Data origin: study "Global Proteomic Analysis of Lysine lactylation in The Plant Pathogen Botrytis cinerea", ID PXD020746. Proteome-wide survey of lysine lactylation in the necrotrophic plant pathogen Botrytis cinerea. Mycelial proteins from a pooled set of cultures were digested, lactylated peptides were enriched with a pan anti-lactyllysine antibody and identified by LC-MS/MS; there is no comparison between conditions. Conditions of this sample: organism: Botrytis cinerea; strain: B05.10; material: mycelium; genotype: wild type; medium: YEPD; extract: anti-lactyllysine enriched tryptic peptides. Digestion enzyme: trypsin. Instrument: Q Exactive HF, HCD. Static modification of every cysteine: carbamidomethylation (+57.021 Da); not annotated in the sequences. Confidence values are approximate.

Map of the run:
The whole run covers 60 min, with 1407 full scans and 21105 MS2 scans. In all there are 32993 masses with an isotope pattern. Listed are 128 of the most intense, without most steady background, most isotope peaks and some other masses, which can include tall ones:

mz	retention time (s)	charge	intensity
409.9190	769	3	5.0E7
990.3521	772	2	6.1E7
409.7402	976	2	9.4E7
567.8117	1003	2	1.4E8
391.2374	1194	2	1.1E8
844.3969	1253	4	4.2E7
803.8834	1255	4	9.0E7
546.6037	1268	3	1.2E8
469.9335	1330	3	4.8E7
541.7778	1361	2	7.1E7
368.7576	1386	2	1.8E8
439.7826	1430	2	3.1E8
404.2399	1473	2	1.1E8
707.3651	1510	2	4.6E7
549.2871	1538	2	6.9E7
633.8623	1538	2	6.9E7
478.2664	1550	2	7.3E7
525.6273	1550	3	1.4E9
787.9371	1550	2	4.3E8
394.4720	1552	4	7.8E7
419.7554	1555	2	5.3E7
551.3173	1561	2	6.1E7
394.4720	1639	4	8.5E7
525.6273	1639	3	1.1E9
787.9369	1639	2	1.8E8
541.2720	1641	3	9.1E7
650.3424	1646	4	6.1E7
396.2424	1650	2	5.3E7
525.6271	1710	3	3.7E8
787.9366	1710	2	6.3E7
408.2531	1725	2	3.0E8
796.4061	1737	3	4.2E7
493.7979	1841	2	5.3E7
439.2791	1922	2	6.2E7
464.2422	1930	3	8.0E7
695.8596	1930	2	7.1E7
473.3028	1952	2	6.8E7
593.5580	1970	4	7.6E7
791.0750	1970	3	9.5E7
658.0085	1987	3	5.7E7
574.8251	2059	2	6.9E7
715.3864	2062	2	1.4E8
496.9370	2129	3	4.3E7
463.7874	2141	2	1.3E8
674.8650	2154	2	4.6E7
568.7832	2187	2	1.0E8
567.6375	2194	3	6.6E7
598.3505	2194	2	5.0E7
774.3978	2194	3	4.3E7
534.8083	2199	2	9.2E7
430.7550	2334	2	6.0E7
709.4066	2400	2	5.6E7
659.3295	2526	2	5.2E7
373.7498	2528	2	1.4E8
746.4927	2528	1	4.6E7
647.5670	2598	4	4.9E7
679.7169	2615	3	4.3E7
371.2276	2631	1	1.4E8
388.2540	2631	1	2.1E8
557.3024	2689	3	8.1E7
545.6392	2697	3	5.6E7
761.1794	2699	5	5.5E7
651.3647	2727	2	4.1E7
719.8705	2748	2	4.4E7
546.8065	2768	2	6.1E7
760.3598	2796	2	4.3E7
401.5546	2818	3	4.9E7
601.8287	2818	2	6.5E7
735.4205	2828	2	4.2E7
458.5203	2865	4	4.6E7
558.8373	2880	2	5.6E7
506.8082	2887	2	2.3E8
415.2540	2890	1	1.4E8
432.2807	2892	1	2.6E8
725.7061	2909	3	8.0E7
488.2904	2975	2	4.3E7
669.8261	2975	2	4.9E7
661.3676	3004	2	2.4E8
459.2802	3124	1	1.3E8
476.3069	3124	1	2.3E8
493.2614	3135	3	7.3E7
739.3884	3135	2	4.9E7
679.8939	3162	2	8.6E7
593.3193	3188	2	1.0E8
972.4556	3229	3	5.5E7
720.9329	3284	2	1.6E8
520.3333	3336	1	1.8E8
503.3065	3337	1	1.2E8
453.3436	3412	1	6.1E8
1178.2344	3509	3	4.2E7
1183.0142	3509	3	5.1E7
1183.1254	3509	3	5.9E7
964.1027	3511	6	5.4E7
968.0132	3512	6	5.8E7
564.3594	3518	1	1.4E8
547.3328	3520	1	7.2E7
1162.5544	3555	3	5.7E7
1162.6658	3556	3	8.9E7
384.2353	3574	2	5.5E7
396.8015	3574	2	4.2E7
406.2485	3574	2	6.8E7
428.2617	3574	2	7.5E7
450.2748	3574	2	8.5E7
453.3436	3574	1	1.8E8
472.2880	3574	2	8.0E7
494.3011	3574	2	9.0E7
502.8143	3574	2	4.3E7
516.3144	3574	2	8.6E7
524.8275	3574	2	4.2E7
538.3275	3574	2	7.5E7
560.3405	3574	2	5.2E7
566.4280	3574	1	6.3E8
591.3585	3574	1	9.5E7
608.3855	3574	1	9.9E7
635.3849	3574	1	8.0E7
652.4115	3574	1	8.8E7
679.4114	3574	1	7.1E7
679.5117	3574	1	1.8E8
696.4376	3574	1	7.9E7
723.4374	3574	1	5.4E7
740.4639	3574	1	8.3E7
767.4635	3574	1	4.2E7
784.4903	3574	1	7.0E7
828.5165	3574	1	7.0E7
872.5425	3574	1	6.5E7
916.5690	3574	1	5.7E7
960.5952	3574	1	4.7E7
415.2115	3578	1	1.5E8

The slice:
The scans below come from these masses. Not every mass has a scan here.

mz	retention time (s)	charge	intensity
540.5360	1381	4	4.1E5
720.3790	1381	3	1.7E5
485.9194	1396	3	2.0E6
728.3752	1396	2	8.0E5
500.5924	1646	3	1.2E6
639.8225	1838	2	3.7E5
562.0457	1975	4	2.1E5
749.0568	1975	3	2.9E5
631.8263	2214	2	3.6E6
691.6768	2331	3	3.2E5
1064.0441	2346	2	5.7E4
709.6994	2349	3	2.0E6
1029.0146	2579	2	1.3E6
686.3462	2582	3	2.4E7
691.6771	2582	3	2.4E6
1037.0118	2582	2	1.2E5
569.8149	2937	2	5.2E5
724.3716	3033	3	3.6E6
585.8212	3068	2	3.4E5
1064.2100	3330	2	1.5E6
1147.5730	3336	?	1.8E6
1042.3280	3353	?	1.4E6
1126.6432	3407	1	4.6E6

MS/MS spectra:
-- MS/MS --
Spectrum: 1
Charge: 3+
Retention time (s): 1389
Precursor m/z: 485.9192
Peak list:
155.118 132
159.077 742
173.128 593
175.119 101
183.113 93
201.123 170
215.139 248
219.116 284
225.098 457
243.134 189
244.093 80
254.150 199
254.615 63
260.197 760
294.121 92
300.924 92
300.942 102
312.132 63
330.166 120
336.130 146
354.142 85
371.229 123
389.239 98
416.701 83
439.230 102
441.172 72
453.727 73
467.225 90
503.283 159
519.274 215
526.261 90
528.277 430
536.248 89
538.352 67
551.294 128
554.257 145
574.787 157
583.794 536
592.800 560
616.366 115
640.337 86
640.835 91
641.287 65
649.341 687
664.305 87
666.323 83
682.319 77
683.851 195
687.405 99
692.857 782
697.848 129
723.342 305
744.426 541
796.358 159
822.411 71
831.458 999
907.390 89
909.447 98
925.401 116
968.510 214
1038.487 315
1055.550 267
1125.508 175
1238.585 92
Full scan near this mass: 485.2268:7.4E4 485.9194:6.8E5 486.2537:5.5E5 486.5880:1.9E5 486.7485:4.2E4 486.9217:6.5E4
Assignments: 260.197 y2 +IK, 389.239 y3 +E, 503.283 y4 +N, 616.366 y5 +L, 687.405 y6 +A, 744.426 y7 +G, 831.458 y8 +S, 968.510 y9 +H, 1055.550 y10 +S, 528.277 y10(2+), 592.800 y11(2+) +E, 649.341 y12(2+) +L, 692.857 y13(2+) +S, 159.077 b2 +AS, 371.229 y3-18, 519.274 y10-18(2+), 583.794 y11-18(2+), 640.337 y12-18(2+), 683.851 y13-18(2+), 254.150 b3-18, 173.128 int. SL-28, 183.113 int. SL-18, 201.123 int. SL, 215.139 int. LE-28, 225.098 int. SH, 243.134 int. LE, 244.093 int. NE, 294.121 int. SHS-18, 312.132 int. SHS, 330.166 int. SLE, 336.130 int. ESH-18, 354.142 int. ESH, 441.172 int. ESHS, 467.225 int. LESH, 640.835 y12-18(2+) M+1
Putative peptide: ASLESHSGALNEIK
P(correct): 99%

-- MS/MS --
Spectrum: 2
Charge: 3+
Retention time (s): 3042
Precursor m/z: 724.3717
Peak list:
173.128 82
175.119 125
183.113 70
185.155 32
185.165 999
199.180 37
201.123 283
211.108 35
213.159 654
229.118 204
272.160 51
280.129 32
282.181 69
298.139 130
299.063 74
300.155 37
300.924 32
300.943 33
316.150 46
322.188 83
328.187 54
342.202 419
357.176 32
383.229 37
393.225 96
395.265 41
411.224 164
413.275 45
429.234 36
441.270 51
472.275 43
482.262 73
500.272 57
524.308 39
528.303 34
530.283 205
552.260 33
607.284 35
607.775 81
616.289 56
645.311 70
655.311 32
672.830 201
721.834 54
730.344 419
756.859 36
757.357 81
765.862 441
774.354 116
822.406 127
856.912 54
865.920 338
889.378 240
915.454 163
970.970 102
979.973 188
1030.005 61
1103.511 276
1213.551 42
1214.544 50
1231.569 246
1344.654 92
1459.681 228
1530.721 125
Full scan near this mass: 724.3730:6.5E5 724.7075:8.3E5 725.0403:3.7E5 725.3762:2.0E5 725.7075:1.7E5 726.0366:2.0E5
Assignments: 175.119 y1 +R, 322.188 y2 +F, 393.225 y3 +A, 530.283 y4 +H, 645.311 y5 +D, 774.354 y6 +E, 889.378 y7 +D, 1103.511 y8 +K[hydroxyisobutyryl], 552.260 y8(2+), 1231.569 y9 +Q, 616.289 y9(2+), 1344.654 y10 +L, 672.830 y10(2+), 1459.681 y11 +D, 730.344 y11(2+), 1530.721 y12 +A, 765.862 y12(2+), 822.406 y13(2+) +L, 865.920 y14(2+) +S, 915.454 y15(2+) +V, 979.973 y16(2+) +E, 213.159 b2 +IV, 342.202 b3 +E, 441.270 b4 +V, 528.303 b5 +S, 1213.551 y9-18, 1214.544 y9-17, 607.284 y9-18(2+), 607.775 y9-17(2+), 721.834 y11-17(2+), 756.859 y12-18(2+), 856.912 y14-18(2+), 970.970 y16-18(2+), 185.165 a2, 413.275 a4, 173.128 int. SL-28, 183.113 int. SL-18, 201.123 int. SL, 211.108 int. VE-18, 229.118 int. VE, 272.160 int. SLA, 298.139 int. EVS-18, 300.155 int. LAD, 316.150 int. EVS, 328.187 int. VEV, 357.176 int. DLQ, 429.234 int. EVSL
Putative peptide: IVEVSLADLQK[hydroxyisobutyryl]DEDHAFR
P(correct): 90%

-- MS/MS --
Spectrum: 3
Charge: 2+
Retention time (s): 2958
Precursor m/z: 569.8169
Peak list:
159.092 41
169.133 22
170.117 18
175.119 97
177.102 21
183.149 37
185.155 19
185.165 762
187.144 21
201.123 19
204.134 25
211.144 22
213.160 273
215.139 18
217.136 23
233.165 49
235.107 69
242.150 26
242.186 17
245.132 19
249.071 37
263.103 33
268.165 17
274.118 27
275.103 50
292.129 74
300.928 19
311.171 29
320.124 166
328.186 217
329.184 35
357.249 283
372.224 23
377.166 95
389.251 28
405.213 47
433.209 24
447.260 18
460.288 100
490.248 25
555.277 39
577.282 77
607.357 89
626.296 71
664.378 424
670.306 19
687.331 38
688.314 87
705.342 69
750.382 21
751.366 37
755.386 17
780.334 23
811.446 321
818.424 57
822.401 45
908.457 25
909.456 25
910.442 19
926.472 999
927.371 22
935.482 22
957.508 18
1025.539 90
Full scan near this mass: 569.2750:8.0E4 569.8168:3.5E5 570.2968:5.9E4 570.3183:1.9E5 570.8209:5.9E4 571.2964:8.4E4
Assignments: 175.119 y1 +R, 389.251 y2 +K[hydroxyisobutyryl], 460.288 y3 +A, 607.357 y4 +F, 664.378 y5 +G, 811.446 y6 +F, 926.472 y7 +D, 1025.539 y8 +V, 213.160 b2 +IV, 328.186 b3 +D, 750.382 b7, 372.224 y2-17, 908.457 y7-18, 185.165 a2, 235.107 int. DF-28, 263.103 int. DF, 320.124 int. DFG, 909.456 y7-18 M+1
Putative peptide: IVDFGFAK[hydroxyisobutyryl]R
P(correct): 45%
Alternative assignments: LVDFGFAK[hydroxyisobutyryl]R (prob. 45%)
The I/L forms fit the peaks equally well.

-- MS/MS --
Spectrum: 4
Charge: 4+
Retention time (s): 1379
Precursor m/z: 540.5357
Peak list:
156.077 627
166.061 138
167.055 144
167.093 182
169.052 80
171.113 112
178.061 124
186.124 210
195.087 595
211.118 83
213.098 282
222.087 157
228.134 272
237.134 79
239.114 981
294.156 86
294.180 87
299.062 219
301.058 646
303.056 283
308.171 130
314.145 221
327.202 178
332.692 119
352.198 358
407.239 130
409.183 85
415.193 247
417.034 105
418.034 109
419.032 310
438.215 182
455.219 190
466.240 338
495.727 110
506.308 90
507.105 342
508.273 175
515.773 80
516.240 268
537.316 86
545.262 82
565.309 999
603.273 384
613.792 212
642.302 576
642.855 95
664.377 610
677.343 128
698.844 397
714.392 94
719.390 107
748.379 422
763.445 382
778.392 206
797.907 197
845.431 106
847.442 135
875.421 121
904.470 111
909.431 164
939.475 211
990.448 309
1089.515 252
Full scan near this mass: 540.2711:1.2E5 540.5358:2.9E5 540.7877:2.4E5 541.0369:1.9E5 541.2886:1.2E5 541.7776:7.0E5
Assignments: 156.077 y1 +H, 213.098 y2 +G, 314.145 y3 +T, 415.193 y4 +T, 516.240 y5 +T, 603.273 y6 +S, 875.421 y9 +SGK, 438.215 y9(2+), 990.448 y10 +D, 495.727 y10(2+), 1089.515 y11 +V, 545.262 y11(2+), 613.792 y12(2+) +H, 642.302 y13(2+) +G, 698.844 y14(2+) +I, 748.379 y15(2+) +V, 797.907 y16(2+) +V, 847.442 y17(2+) +V, 904.470 y18(2+) +N, 239.114 b2 +TH, 352.198 b3 +I, 466.240 b4 +N, 565.309 b5 +V, 664.377 b6 +V, 332.692 b6(2+), 763.445 b7 +V, 642.855 b12(2+), 195.087 y2-18, 211.118 a2, 537.316 a5, 171.113 int. IG, 186.124 int. GK, 228.134 int. IN, 237.134 int. HV, 294.156 int. GHV, 308.171 int. IGH, 327.202 int. INV, 407.239 int. VIGH, 409.183 int. GHVD
Putative peptide: THINVVVIGHVDSGKSTTTGH
P(correct): 99%

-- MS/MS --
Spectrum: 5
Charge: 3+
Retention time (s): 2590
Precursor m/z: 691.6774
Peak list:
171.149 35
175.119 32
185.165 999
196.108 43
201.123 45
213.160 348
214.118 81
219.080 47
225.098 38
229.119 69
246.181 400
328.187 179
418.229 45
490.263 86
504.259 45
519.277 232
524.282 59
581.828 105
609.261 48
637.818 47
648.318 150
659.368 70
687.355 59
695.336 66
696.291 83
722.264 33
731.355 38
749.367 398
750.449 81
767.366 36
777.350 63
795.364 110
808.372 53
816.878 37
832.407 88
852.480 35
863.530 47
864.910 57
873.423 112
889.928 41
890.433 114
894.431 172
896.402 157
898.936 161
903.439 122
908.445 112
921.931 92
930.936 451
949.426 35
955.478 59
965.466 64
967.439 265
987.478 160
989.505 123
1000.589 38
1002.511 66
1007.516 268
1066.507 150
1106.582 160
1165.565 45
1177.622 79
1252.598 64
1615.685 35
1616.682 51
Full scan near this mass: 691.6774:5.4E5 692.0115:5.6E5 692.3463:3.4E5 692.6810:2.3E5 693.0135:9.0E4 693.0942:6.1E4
Assignments: 246.181 y2 +VK, 418.229 y4 +GD, 519.277 y5 +T, 648.318 y6 +E, 749.367 y7 +T, 896.402 y8 +M[Oxidation], 967.439 y9 +A, 1066.507 y10 +V, 1252.598 y12 +SV, 695.336 y13(2+) +H, 816.878 y15(2+) +QD, 873.423 y16(2+) +L, 930.936 y17(2+) +D, 987.478 y18(2+) +L, 213.160 b2 +VL, 328.187 b3 +D, 908.445 b8, 1007.516 b9 +V, 504.259 b9(2+), 1106.582 b10 +V, 1177.622 b11 +A, 731.355 y7-18, 832.407 y8-64, 903.439 y9-64, 949.426 y9-18, 1002.511 y10-64, 808.372 y15-17(2+), 864.910 y16-17(2+), 898.936 y17-64(2+), 921.931 y17-18(2+), 955.478 y18-64(2+), 890.433 b8-18, 989.505 b9-18, 185.165 a2, 201.123 int. LD-28, 219.080 int. AM[Oxidation], 225.098 int. HS, 229.119 int. LD
Putative peptide: VLDLQDHSVVAM[Oxidation]TETGDVK
P(correct): 99%

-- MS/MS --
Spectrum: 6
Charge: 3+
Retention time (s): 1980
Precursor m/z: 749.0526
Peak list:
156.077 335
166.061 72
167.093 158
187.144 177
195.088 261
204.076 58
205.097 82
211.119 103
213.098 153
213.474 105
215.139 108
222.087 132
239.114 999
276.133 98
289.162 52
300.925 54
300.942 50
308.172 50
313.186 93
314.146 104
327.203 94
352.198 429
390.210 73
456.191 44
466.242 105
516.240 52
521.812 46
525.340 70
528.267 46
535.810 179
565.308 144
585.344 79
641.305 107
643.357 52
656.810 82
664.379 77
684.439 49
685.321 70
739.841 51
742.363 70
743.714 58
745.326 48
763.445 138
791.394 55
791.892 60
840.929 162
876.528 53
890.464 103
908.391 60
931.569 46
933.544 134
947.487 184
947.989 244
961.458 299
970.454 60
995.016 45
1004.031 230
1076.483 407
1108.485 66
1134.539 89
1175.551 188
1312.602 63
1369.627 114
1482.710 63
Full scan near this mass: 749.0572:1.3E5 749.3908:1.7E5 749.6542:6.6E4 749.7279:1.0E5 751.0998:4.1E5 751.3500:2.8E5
Relative to scan 4, this peptide measures about 86.02 Da heavier. The peaks in common include scan 4's b4, b5, b6, b7, y1, y2, y3 and y5. Moved by the same mass, divided by the ion's charge: scan 4's y9 to 961.458, y10 to 1076.483, y11 to 1175.551, y12(2+) to 656.810, y13(2+) to 685.321.
Assignments: 156.077 y1 +H, 213.098 y2 +G, 314.146 y3 +T, 516.240 y5 +TT, 961.458 y9, 1076.483 y10 +D, 1175.551 y11 +V, 1312.602 y12 +H, 656.810 y12(2+), 1369.627 y13 +G, 685.321 y13(2+), 1482.710 y14 +I, 791.394 y15(2+) +V, 840.929 y16(2+) +V, 890.464 y17(2+) +V, 947.487 y18(2+) +N, 1004.031 y19(2+) +I, 239.114 b2 +TH, 352.198 b3 +I, 466.242 b4 +N, 565.308 b5 +V, 664.379 b6 +V, 763.445 b7 +V, 876.528 b8 +I, 933.544 b9 +G, 535.810 b10(2+) +H, 585.344 b11(2+) +V, 195.088 y2-18, 995.016 y19-18(2+), 211.119 a2, 308.172 int. IGH, 313.186 int. NVV, 327.203 int. INV, 791.892 y15(2+) M+1, 947.989 y18(2+) M+1
Putative peptide: THINVVVIGHVDSGK[hydroxyisobutyryl]STTTGH
P(correct): 90%

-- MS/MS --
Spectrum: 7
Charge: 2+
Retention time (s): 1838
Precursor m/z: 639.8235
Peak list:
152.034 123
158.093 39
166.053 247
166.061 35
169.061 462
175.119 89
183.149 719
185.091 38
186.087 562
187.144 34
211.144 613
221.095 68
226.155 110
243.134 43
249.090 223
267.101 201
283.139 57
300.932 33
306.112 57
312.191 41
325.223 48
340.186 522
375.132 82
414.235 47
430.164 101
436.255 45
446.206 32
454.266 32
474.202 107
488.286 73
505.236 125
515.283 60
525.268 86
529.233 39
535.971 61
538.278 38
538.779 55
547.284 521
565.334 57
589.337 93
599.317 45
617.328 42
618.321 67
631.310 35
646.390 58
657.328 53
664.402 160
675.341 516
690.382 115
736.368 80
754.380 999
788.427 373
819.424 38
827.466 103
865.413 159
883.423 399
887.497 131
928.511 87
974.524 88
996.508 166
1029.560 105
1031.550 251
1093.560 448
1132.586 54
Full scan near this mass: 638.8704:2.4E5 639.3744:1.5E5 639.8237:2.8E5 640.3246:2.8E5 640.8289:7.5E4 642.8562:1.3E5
Assignments: 166.053 y1 +M[Oxidation], 267.101 y2 +T, 430.164 y3 +Y, 529.233 y4 +V, 657.328 y5 +K, 754.380 y6 +P, 883.423 y7 +E, 996.508 y8 +L, 1093.560 y9 +P, 547.284 y9(2+), 186.087 b2 +GQ, 283.139 b3 +P, 525.268 b5 +LE, 249.090 y2-18, 690.382 y6-64, 736.368 y6-18, 819.424 y7-64, 865.413 y7-18, 1029.560 y9-64, 515.283 y9-64(2+), 538.278 y9-18(2+), 169.061 b2-17, 158.093 a2, 631.310 precursor-17(2+), 183.149 int. PL-28, 211.144 int. PL, 226.155 int. PK, 243.134 int. LE, 325.223 int. PKV, 340.186 int. PLE, 454.266 int. EPKV, 488.286 int. PKVY, 565.334 int. PLEPK, 589.337 int. PKVYT, 664.402 int. PLEPKV
Putative peptide: GQPLEPKVYTM[Oxidation]
P(correct): 99%

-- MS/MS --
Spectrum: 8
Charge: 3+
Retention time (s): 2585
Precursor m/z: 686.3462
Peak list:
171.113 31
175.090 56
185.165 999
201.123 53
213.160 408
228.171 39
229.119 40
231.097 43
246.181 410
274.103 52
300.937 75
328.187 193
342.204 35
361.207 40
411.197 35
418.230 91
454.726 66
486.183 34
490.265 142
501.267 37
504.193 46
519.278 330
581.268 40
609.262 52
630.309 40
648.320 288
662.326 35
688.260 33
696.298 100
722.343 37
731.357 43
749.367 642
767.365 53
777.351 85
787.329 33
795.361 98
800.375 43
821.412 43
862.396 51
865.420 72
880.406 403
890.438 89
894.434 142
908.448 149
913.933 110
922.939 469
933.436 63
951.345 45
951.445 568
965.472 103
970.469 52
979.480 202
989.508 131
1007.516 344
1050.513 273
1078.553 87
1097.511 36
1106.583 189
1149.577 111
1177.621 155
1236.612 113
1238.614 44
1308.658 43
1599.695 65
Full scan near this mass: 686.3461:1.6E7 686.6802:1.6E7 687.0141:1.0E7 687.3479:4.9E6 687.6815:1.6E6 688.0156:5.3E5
Against scan 5, the neutral mass is about 15.99 Da lighter. Shared peaks include scan 5's b9, b10, b11, y2, y4, y5, y6 and y7. Moved by the same mass, divided by the ion's charge: that scan's y8 to 880.406, y9 to 951.445, y10 to 1050.513, y12 to 1236.612, y16(2+) to 865.420.
Assignments: 246.181 y2 +VK, 361.207 y3 +D, 418.230 y4 +G, 519.278 y5 +T, 648.320 y6 +E, 749.367 y7 +T, 880.406 y8 +M, 951.445 y9 +A, 1050.513 y10 +V, 1149.577 y11 +V, 1236.612 y12 +S, 865.420 y16(2+), 922.939 y17(2+) +D, 979.480 y18(2+) +L, 213.160 b2 +VL, 328.187 b3 +D, 821.412 b7, 908.448 b8 +S, 454.726 b8(2+), 1007.516 b9 +V, 1106.583 b10 +V, 1177.621 b11 +A, 1308.658 b12 +M, 228.171 y2-18, 501.267 y5-18, 630.309 y6-18, 731.357 y7-18, 862.396 y8-18, 933.436 y9-18, 800.375 y15-17(2+), 913.933 y17-18(2+), 970.469 y18-18(2+), 890.438 b8-18, 989.508 b9-18, 185.165 a2, 171.113 int. VA, 201.123 int. LD-28, 229.119 int. LD, 231.097 int. TE, 274.103 int. TGD, 342.204 int. LDL
Putative peptide: VLDLQDHSVVAMTETGDVK
P(correct): 99%

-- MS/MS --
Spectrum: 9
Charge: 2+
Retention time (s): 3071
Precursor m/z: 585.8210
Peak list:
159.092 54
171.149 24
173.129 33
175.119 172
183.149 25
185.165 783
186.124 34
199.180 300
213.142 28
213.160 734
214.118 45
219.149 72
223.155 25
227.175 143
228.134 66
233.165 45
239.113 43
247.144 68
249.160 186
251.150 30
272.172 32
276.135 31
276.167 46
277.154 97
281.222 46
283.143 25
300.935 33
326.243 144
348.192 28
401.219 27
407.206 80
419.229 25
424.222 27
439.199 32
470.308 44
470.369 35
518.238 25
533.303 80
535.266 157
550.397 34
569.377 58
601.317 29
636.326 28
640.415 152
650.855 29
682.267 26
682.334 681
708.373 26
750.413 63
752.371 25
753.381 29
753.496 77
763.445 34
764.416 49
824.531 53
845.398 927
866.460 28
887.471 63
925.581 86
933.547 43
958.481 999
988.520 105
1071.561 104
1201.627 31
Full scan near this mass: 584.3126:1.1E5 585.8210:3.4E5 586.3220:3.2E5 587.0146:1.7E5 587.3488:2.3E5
Assignments: 175.119 y1 +R, 276.167 y2 +T, 407.206 y3 +M, 535.266 y4 +Q, 682.334 y5 +F, 845.398 y6 +Y, 958.481 y7 +I, 1071.561 y8 +L, 213.160 b2 +VL, 326.243 b3 +I, 518.238 y4-17, 185.165 a2, 199.180 int. LI-28, 227.175 int. LI, 249.160 int. IY-28, 276.135 int. FQ, 277.154 int. IY, 424.222 int. IYF, 439.199 int. YFQ
Putative peptide: VLIYFQMTR
P(correct): 50%
Alternative assignments: VLLYFQMTR (prob. 50%)
The I/L forms fit the peaks equally well.
Looks chimeric with: VFTAIAVVVPR, charge 2, m/z 586.36; its peaks: 247.144 b2, 272.172 y2, 348.192 b3, 419.229 b4, 470.308 y4, 569.377 y5, 640.415 y6, 753.496 y7, 824.531 y8, 925.581 y9

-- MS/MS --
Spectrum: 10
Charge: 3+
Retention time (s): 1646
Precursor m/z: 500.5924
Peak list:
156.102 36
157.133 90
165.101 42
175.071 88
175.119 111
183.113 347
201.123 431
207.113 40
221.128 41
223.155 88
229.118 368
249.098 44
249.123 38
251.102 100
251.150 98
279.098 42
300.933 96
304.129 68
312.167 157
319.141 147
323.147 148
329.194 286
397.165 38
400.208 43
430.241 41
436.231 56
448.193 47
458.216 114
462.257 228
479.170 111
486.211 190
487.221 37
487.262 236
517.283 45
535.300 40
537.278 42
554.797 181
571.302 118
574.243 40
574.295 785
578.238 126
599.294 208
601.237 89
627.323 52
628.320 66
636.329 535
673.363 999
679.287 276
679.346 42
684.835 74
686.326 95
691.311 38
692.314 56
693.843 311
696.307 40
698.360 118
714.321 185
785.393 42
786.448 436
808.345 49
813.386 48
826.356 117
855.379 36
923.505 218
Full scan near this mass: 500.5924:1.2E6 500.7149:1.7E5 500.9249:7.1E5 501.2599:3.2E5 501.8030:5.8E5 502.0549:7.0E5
Assignments: 175.119 y1 +R, 329.194 y3 +PG, 165.101 y3(2+), 430.241 y4 +T, 487.262 y5 +G, 574.295 y6 +S, 673.363 y7 +V, 786.448 y8 +I, 923.505 y9 +H, 462.257 y9(2+), 554.797 y11(2+) +GQ, 636.329 y12(2+) +Y, 693.843 y13(2+) +D, 229.118 b2 +LD, 714.321 b6, 312.167 y3-17, 207.113 y4-17(2+), 517.283 y10-18(2+), 627.323 y12-18(2+), 684.835 y13-18(2+), 696.307 b6-18, 201.123 a2, 686.326 a6, 223.155 int. HI-28, 251.102 int. DY-28, 251.150 int. HI, 279.098 int. DY, 323.147 int. GQH, 436.231 int. GQHI, 486.211 int. YGQH
Putative peptide: LDYGQHIVSGTPGR
P(correct): 99%

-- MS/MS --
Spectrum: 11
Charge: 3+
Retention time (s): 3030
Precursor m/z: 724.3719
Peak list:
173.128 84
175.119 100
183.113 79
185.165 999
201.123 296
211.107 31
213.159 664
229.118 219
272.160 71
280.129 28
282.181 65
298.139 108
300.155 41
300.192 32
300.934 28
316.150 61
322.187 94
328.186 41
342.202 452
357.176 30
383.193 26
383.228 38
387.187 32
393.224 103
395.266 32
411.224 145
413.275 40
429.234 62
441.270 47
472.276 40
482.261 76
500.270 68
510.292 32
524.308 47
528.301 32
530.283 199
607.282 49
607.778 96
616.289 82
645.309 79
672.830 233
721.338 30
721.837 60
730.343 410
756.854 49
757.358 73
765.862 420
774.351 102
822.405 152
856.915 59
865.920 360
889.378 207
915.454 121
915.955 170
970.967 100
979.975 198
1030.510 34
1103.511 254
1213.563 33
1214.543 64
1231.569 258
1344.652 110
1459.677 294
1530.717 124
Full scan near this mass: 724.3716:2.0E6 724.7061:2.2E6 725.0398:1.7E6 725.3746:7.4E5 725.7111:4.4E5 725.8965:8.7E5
Same precursor as scan 2 and at about the same time. The peaks in common include that scan's y11, y11(2+), y12, y12(2+), y13(2+), y14(2+), y15(2+) and y16(2+).
Assignments: 175.119 y1 +R, 322.187 y2 +F, 393.224 y3 +A, 530.283 y4 +H, 645.309 y5 +D, 774.351 y6 +E, 889.378 y7 +D, 1103.511 y8 +K[hydroxyisobutyryl], 1231.569 y9 +Q, 616.289 y9(2+), 1344.652 y10 +L, 672.830 y10(2+), 1459.677 y11 +D, 730.343 y11(2+), 1530.717 y12 +A, 765.862 y12(2+), 822.405 y13(2+) +L, 865.920 y14(2+) +S, 915.454 y15(2+) +V, 979.975 y16(2+) +E, 213.159 b2 +IV, 342.202 b3 +E, 441.270 b4 +V, 528.301 b5 +S, 1213.563 y9-18, 1214.543 y9-17, 607.282 y9-18(2+), 607.778 y9-17(2+), 721.338 y11-18(2+), 721.837 y11-17(2+), 756.854 y12-18(2+), 856.915 y14-18(2+), 970.967 y16-18(2+), 510.292 b5-18, 185.165 a2, 413.275 a4, 173.128 int. SL-28, 183.113 int. SL-18, 201.123 int. SL, 211.107 int. VE-18, 229.118 int. VE, 272.160 int. SLA, 282.181 int. VSL-18, 298.139 int. EVS-18, 300.155 int. LAD, 300.192 int. VSL, 316.150 int. EVS, 328.186 int. VEV, 357.176 int. DLQ, 387.187 int. SLAD, 429.234 int. EVSL, 757.358 y12-18(2+) M+1, 915.955 y15(2+) M+1
Putative peptide: IVEVSLADLQK[hydroxyisobutyryl]DEDHAFR
P(correct): 90%

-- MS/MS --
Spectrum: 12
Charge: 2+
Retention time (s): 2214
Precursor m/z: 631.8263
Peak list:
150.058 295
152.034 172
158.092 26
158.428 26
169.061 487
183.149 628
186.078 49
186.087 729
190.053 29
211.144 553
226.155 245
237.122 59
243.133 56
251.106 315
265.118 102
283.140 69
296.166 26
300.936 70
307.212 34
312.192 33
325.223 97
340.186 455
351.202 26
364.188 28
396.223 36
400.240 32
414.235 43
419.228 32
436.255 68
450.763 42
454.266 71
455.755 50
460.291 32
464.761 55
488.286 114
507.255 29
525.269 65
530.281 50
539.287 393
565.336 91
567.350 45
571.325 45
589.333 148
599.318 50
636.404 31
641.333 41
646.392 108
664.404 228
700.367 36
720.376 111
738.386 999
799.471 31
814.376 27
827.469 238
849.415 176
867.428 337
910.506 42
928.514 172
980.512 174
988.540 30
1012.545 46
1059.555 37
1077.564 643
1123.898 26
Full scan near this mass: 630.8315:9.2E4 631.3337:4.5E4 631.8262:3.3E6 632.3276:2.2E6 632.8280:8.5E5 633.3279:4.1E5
Relative to scan 7, this peptide measures about 15.99 Da lighter. Recurring here: that scan's b2, b3 and b5. Moved by the same mass: scan 7's y1 to 150.058, y2 to 251.106, y5 to 641.333, y6 to 738.386, y7 to 867.428.
Assignments: 150.058 y1 +M, 251.106 y2 +T, 641.333 y5 +KVY, 738.386 y6 +P, 867.428 y7 +E, 980.512 y8 +L, 1077.564 y9 +P, 539.287 y9(2+), 186.087 b2 +GQ, 283.140 b3 +P, 396.223 b4 +L, 525.269 b5 +E, 1012.545 b9, 720.376 y6-18, 849.415 y7-18, 1059.555 y9-18, 530.281 y9-18(2+), 169.061 b2-17, 507.255 b5-18, 158.092 a2, 183.149 int. PL-28, 211.144 int. PL, 226.155 int. PK, 237.122 int. YT-28, 243.133 int. LE, 265.118 int. YT, 325.223 int. PKV, 340.186 int. PLE, 364.188 int. VYT, 454.266 int. EPKV, 488.286 int. PKVY, 565.336 int. PLEPK, 589.333 int. PKVYT, 664.404 int. PLEPKV
Putative peptide: GQPLEPKVYTM
P(correct): 99%

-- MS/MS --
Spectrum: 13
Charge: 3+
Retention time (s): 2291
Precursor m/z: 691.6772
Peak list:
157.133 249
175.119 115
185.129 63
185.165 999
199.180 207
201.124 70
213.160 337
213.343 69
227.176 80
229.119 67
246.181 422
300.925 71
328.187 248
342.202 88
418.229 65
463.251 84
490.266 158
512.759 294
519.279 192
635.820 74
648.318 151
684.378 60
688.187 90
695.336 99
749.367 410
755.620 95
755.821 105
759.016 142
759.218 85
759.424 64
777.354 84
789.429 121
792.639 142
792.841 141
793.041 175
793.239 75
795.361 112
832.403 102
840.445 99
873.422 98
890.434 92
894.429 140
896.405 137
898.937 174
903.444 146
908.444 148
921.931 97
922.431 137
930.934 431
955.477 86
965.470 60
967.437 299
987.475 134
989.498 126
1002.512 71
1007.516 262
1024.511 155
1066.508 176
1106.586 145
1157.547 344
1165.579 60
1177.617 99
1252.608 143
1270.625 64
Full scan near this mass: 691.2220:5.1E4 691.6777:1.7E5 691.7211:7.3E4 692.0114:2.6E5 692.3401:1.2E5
Same precursor as scan 5, but 5 min earlier. Shared peaks include scan 5's y8, y9, y10, y12, y13(2+), y16(2+), y17(2+) and y18(2+).
Assignments: 246.181 y2 +VK, 418.229 y4 +GD, 519.279 y5 +T, 648.318 y6 +E, 749.367 y7 +T, 896.405 y8 +M[Oxidation], 967.437 y9 +A, 1066.508 y10 +V, 1165.579 y11 +V, 1252.608 y12 +S, 695.336 y13(2+) +H, 873.422 y16(2+) +LQD, 930.934 y17(2+) +D, 987.475 y18(2+) +L, 213.160 b2 +VL, 328.187 b3 +D, 908.444 b8, 1007.516 b9 +V, 1106.586 b10 +V, 1177.617 b11 +A, 832.403 y8-64, 903.444 y9-64, 1002.512 y10-64, 898.937 y17-64(2+), 921.931 y17-18(2+), 922.431 y17-17(2+), 955.477 y18-64(2+), 890.434 b8-18, 989.498 b9-18, 185.165 a2, 201.124 int. LD-28, 229.119 int. LD, 342.202 int. LDL
Putative peptide: VLDLQDHSVVAM[Oxidation]TETGDVK
P(correct): 99%

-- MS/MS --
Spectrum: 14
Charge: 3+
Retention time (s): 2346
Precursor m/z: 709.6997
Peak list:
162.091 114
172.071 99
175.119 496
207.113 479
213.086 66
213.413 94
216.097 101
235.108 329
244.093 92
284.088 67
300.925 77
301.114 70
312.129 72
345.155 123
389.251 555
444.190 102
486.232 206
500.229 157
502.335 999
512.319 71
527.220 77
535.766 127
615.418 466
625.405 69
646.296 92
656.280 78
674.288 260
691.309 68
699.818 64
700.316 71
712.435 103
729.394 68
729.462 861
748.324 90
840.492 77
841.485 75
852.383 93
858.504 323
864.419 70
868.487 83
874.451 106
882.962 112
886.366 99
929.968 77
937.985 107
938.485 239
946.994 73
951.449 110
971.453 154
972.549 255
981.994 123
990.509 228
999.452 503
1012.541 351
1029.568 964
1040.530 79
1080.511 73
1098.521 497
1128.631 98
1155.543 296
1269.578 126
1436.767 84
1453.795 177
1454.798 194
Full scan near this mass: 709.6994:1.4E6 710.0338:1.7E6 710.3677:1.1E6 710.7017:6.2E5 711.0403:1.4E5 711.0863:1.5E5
Assignments: 175.119 y1 +R, 389.251 y2 +K[hydroxyisobutyryl], 502.335 y3 +L, 615.418 y4 +L, 729.462 y5 +N, 858.504 y6 +E, 972.549 y7 +N, 1029.568 y8 +G, 1128.631 y9 +V, 1453.795 y12 +PDL, 882.962 y15(2+) +SSH, 946.994 y16(2+) +Q, 990.509 y17(2+) +S, 235.108 b2 +FS, 674.288 b6, 886.366 b8 +PD, 999.452 b9 +L, 500.229 b9(2+), 1098.521 b10 +V, 1155.543 b11 +G, 1269.578 b12 +N, 699.818 b13(2+) +E, 712.435 y5-17, 840.492 y6-18, 841.485 y6-17, 1012.541 y8-17, 1436.767 y12-17, 874.451 y15-17(2+), 937.985 y16-18(2+), 938.485 y16-17(2+), 981.994 y17-17(2+), 345.155 b3-18, 656.280 b6-18, 1080.511 b10-18, 691.309 b13-17(2+), 748.324 b14-17(2+), 207.113 a2, 646.296 a6, 971.453 a9, 172.071 int. GN, 213.086 int. PD, 216.097 int. SQ, 244.093 int. NE, 301.114 int. GNE, 312.129 int. SSH, 700.316 b13(2+) M+1, 1454.798 y12 M+1
Putative peptide: FSQSSHPDLVGNENLLK[hydroxyisobutyryl]R
P(correct): 90%

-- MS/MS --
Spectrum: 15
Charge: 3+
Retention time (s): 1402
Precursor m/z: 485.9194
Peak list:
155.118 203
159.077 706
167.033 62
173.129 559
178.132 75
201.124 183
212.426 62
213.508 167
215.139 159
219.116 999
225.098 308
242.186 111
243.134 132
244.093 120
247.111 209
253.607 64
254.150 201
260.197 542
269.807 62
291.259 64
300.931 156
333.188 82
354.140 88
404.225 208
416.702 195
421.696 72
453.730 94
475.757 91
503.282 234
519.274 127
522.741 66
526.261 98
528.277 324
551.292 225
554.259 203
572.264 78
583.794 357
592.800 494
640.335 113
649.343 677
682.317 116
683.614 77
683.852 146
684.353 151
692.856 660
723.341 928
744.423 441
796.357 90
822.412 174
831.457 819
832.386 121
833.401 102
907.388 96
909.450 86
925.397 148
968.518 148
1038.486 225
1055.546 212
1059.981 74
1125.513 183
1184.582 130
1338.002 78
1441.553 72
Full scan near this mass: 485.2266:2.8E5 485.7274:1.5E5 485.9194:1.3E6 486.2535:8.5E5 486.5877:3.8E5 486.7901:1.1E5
The same precursor as scan 1 and at about the same time. The peaks in common include scan 1's y7, y8, y9, y10, y10(2+), y11(2+), y12(2+) and y13(2+).
Assignments: 260.197 y2 +IK, 503.282 y4 +NE, 744.423 y7 +GAL, 831.457 y8 +S, 968.518 y9 +H, 1055.546 y10 +S, 528.277 y10(2+), 1184.582 y11 +E, 592.800 y11(2+), 649.343 y12(2+) +L, 692.856 y13(2+) +S, 159.077 b2 +AS, 242.186 y2-18, 475.757 y9-18(2+), 519.274 y10-18(2+), 583.794 y11-18(2+), 640.335 y12-18(2+), 683.852 y13-18(2+), 254.150 b3-18, 173.129 int. SL-28, 201.124 int. SL, 215.139 int. LE-28, 225.098 int. SH, 243.134 int. LE, 244.093 int. NE, 354.140 int. ESH, 684.353 y13-18(2+) M+1
Putative peptide: ASLESHSGALNEIK
P(correct): 99%

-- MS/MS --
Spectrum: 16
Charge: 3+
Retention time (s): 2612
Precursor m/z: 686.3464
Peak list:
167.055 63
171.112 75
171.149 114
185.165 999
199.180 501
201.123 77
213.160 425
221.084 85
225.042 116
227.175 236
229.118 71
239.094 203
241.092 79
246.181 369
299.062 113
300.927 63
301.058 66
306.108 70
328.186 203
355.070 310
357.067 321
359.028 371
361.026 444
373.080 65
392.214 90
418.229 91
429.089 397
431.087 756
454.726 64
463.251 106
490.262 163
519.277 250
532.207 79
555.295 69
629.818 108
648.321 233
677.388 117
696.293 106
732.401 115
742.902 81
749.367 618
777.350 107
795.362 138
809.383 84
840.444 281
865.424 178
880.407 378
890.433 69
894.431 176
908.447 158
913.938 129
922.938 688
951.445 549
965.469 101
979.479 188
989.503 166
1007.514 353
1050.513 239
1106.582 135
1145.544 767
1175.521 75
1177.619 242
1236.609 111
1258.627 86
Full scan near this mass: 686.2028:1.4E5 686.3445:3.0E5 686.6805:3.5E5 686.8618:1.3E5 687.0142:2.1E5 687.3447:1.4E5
Same precursor as scan 8 and at about the same time. Shared peaks include that scan's y7, y8, y9, y10, y12, y16(2+), y17(2+) and y18(2+).
Assignments: 246.181 y2 +VK, 418.229 y4 +GD, 519.277 y5 +T, 648.321 y6 +E, 749.367 y7 +T, 880.407 y8 +M, 951.445 y9 +A, 1050.513 y10 +V, 1236.609 y12 +SV, 865.424 y16(2+), 922.938 y17(2+) +D, 979.479 y18(2+) +L, 213.160 b2 +VL, 328.186 b3 +D, 908.447 b8, 454.726 b8(2+), 1007.514 b9 +V, 1106.582 b10 +V, 1177.619 b11 +A, 913.938 y17-18(2+), 890.433 b8-18, 989.503 b9-18, 185.165 a2, 171.112 int. VA, 201.123 int. LD-28, 229.118 int. LD
Putative peptide: VLDLQDHSVVAMTETGDVK
P(correct): 99%

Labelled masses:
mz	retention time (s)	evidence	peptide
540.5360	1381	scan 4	THINVVVIGHVDSGKSTTTGH
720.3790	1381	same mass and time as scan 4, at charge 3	THINVVVIGHVDSGKSTTTGH
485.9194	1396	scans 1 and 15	ASLESHSGALNEIK
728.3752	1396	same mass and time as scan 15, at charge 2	ASLESHSGALNEIK
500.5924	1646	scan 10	LDYGQHIVSGTPGR
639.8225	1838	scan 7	GQPLEPKVYTM[Oxidation]
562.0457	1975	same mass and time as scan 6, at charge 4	THINVVVIGHVDSGK[hydroxyisobutyryl]STTTGH
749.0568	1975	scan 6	THINVVVIGHVDSGK[hydroxyisobutyryl]STTTGH
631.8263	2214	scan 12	GQPLEPKVYTM
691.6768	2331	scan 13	VLDLQDHSVVAM[Oxidation]TETGDVK
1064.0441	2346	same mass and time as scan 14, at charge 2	FSQSSHPDLVGNENLLK[hydroxyisobutyryl]R
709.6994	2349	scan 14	FSQSSHPDLVGNENLLK[hydroxyisobutyryl]R
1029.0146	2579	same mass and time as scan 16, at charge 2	VLDLQDHSVVAMTETGDVK
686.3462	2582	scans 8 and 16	VLDLQDHSVVAMTETGDVK
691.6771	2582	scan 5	VLDLQDHSVVAM[Oxidation]TETGDVK
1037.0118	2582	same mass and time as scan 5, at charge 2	VLDLQDHSVVAM[Oxidation]TETGDVK
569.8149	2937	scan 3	IVDFGFAK[hydroxyisobutyryl]R (I or L uncertain)
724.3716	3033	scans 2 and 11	IVEVSLADLQK[hydroxyisobutyryl]DEDHAFR
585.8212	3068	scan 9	VLIYFQMTR (I or L uncertain)
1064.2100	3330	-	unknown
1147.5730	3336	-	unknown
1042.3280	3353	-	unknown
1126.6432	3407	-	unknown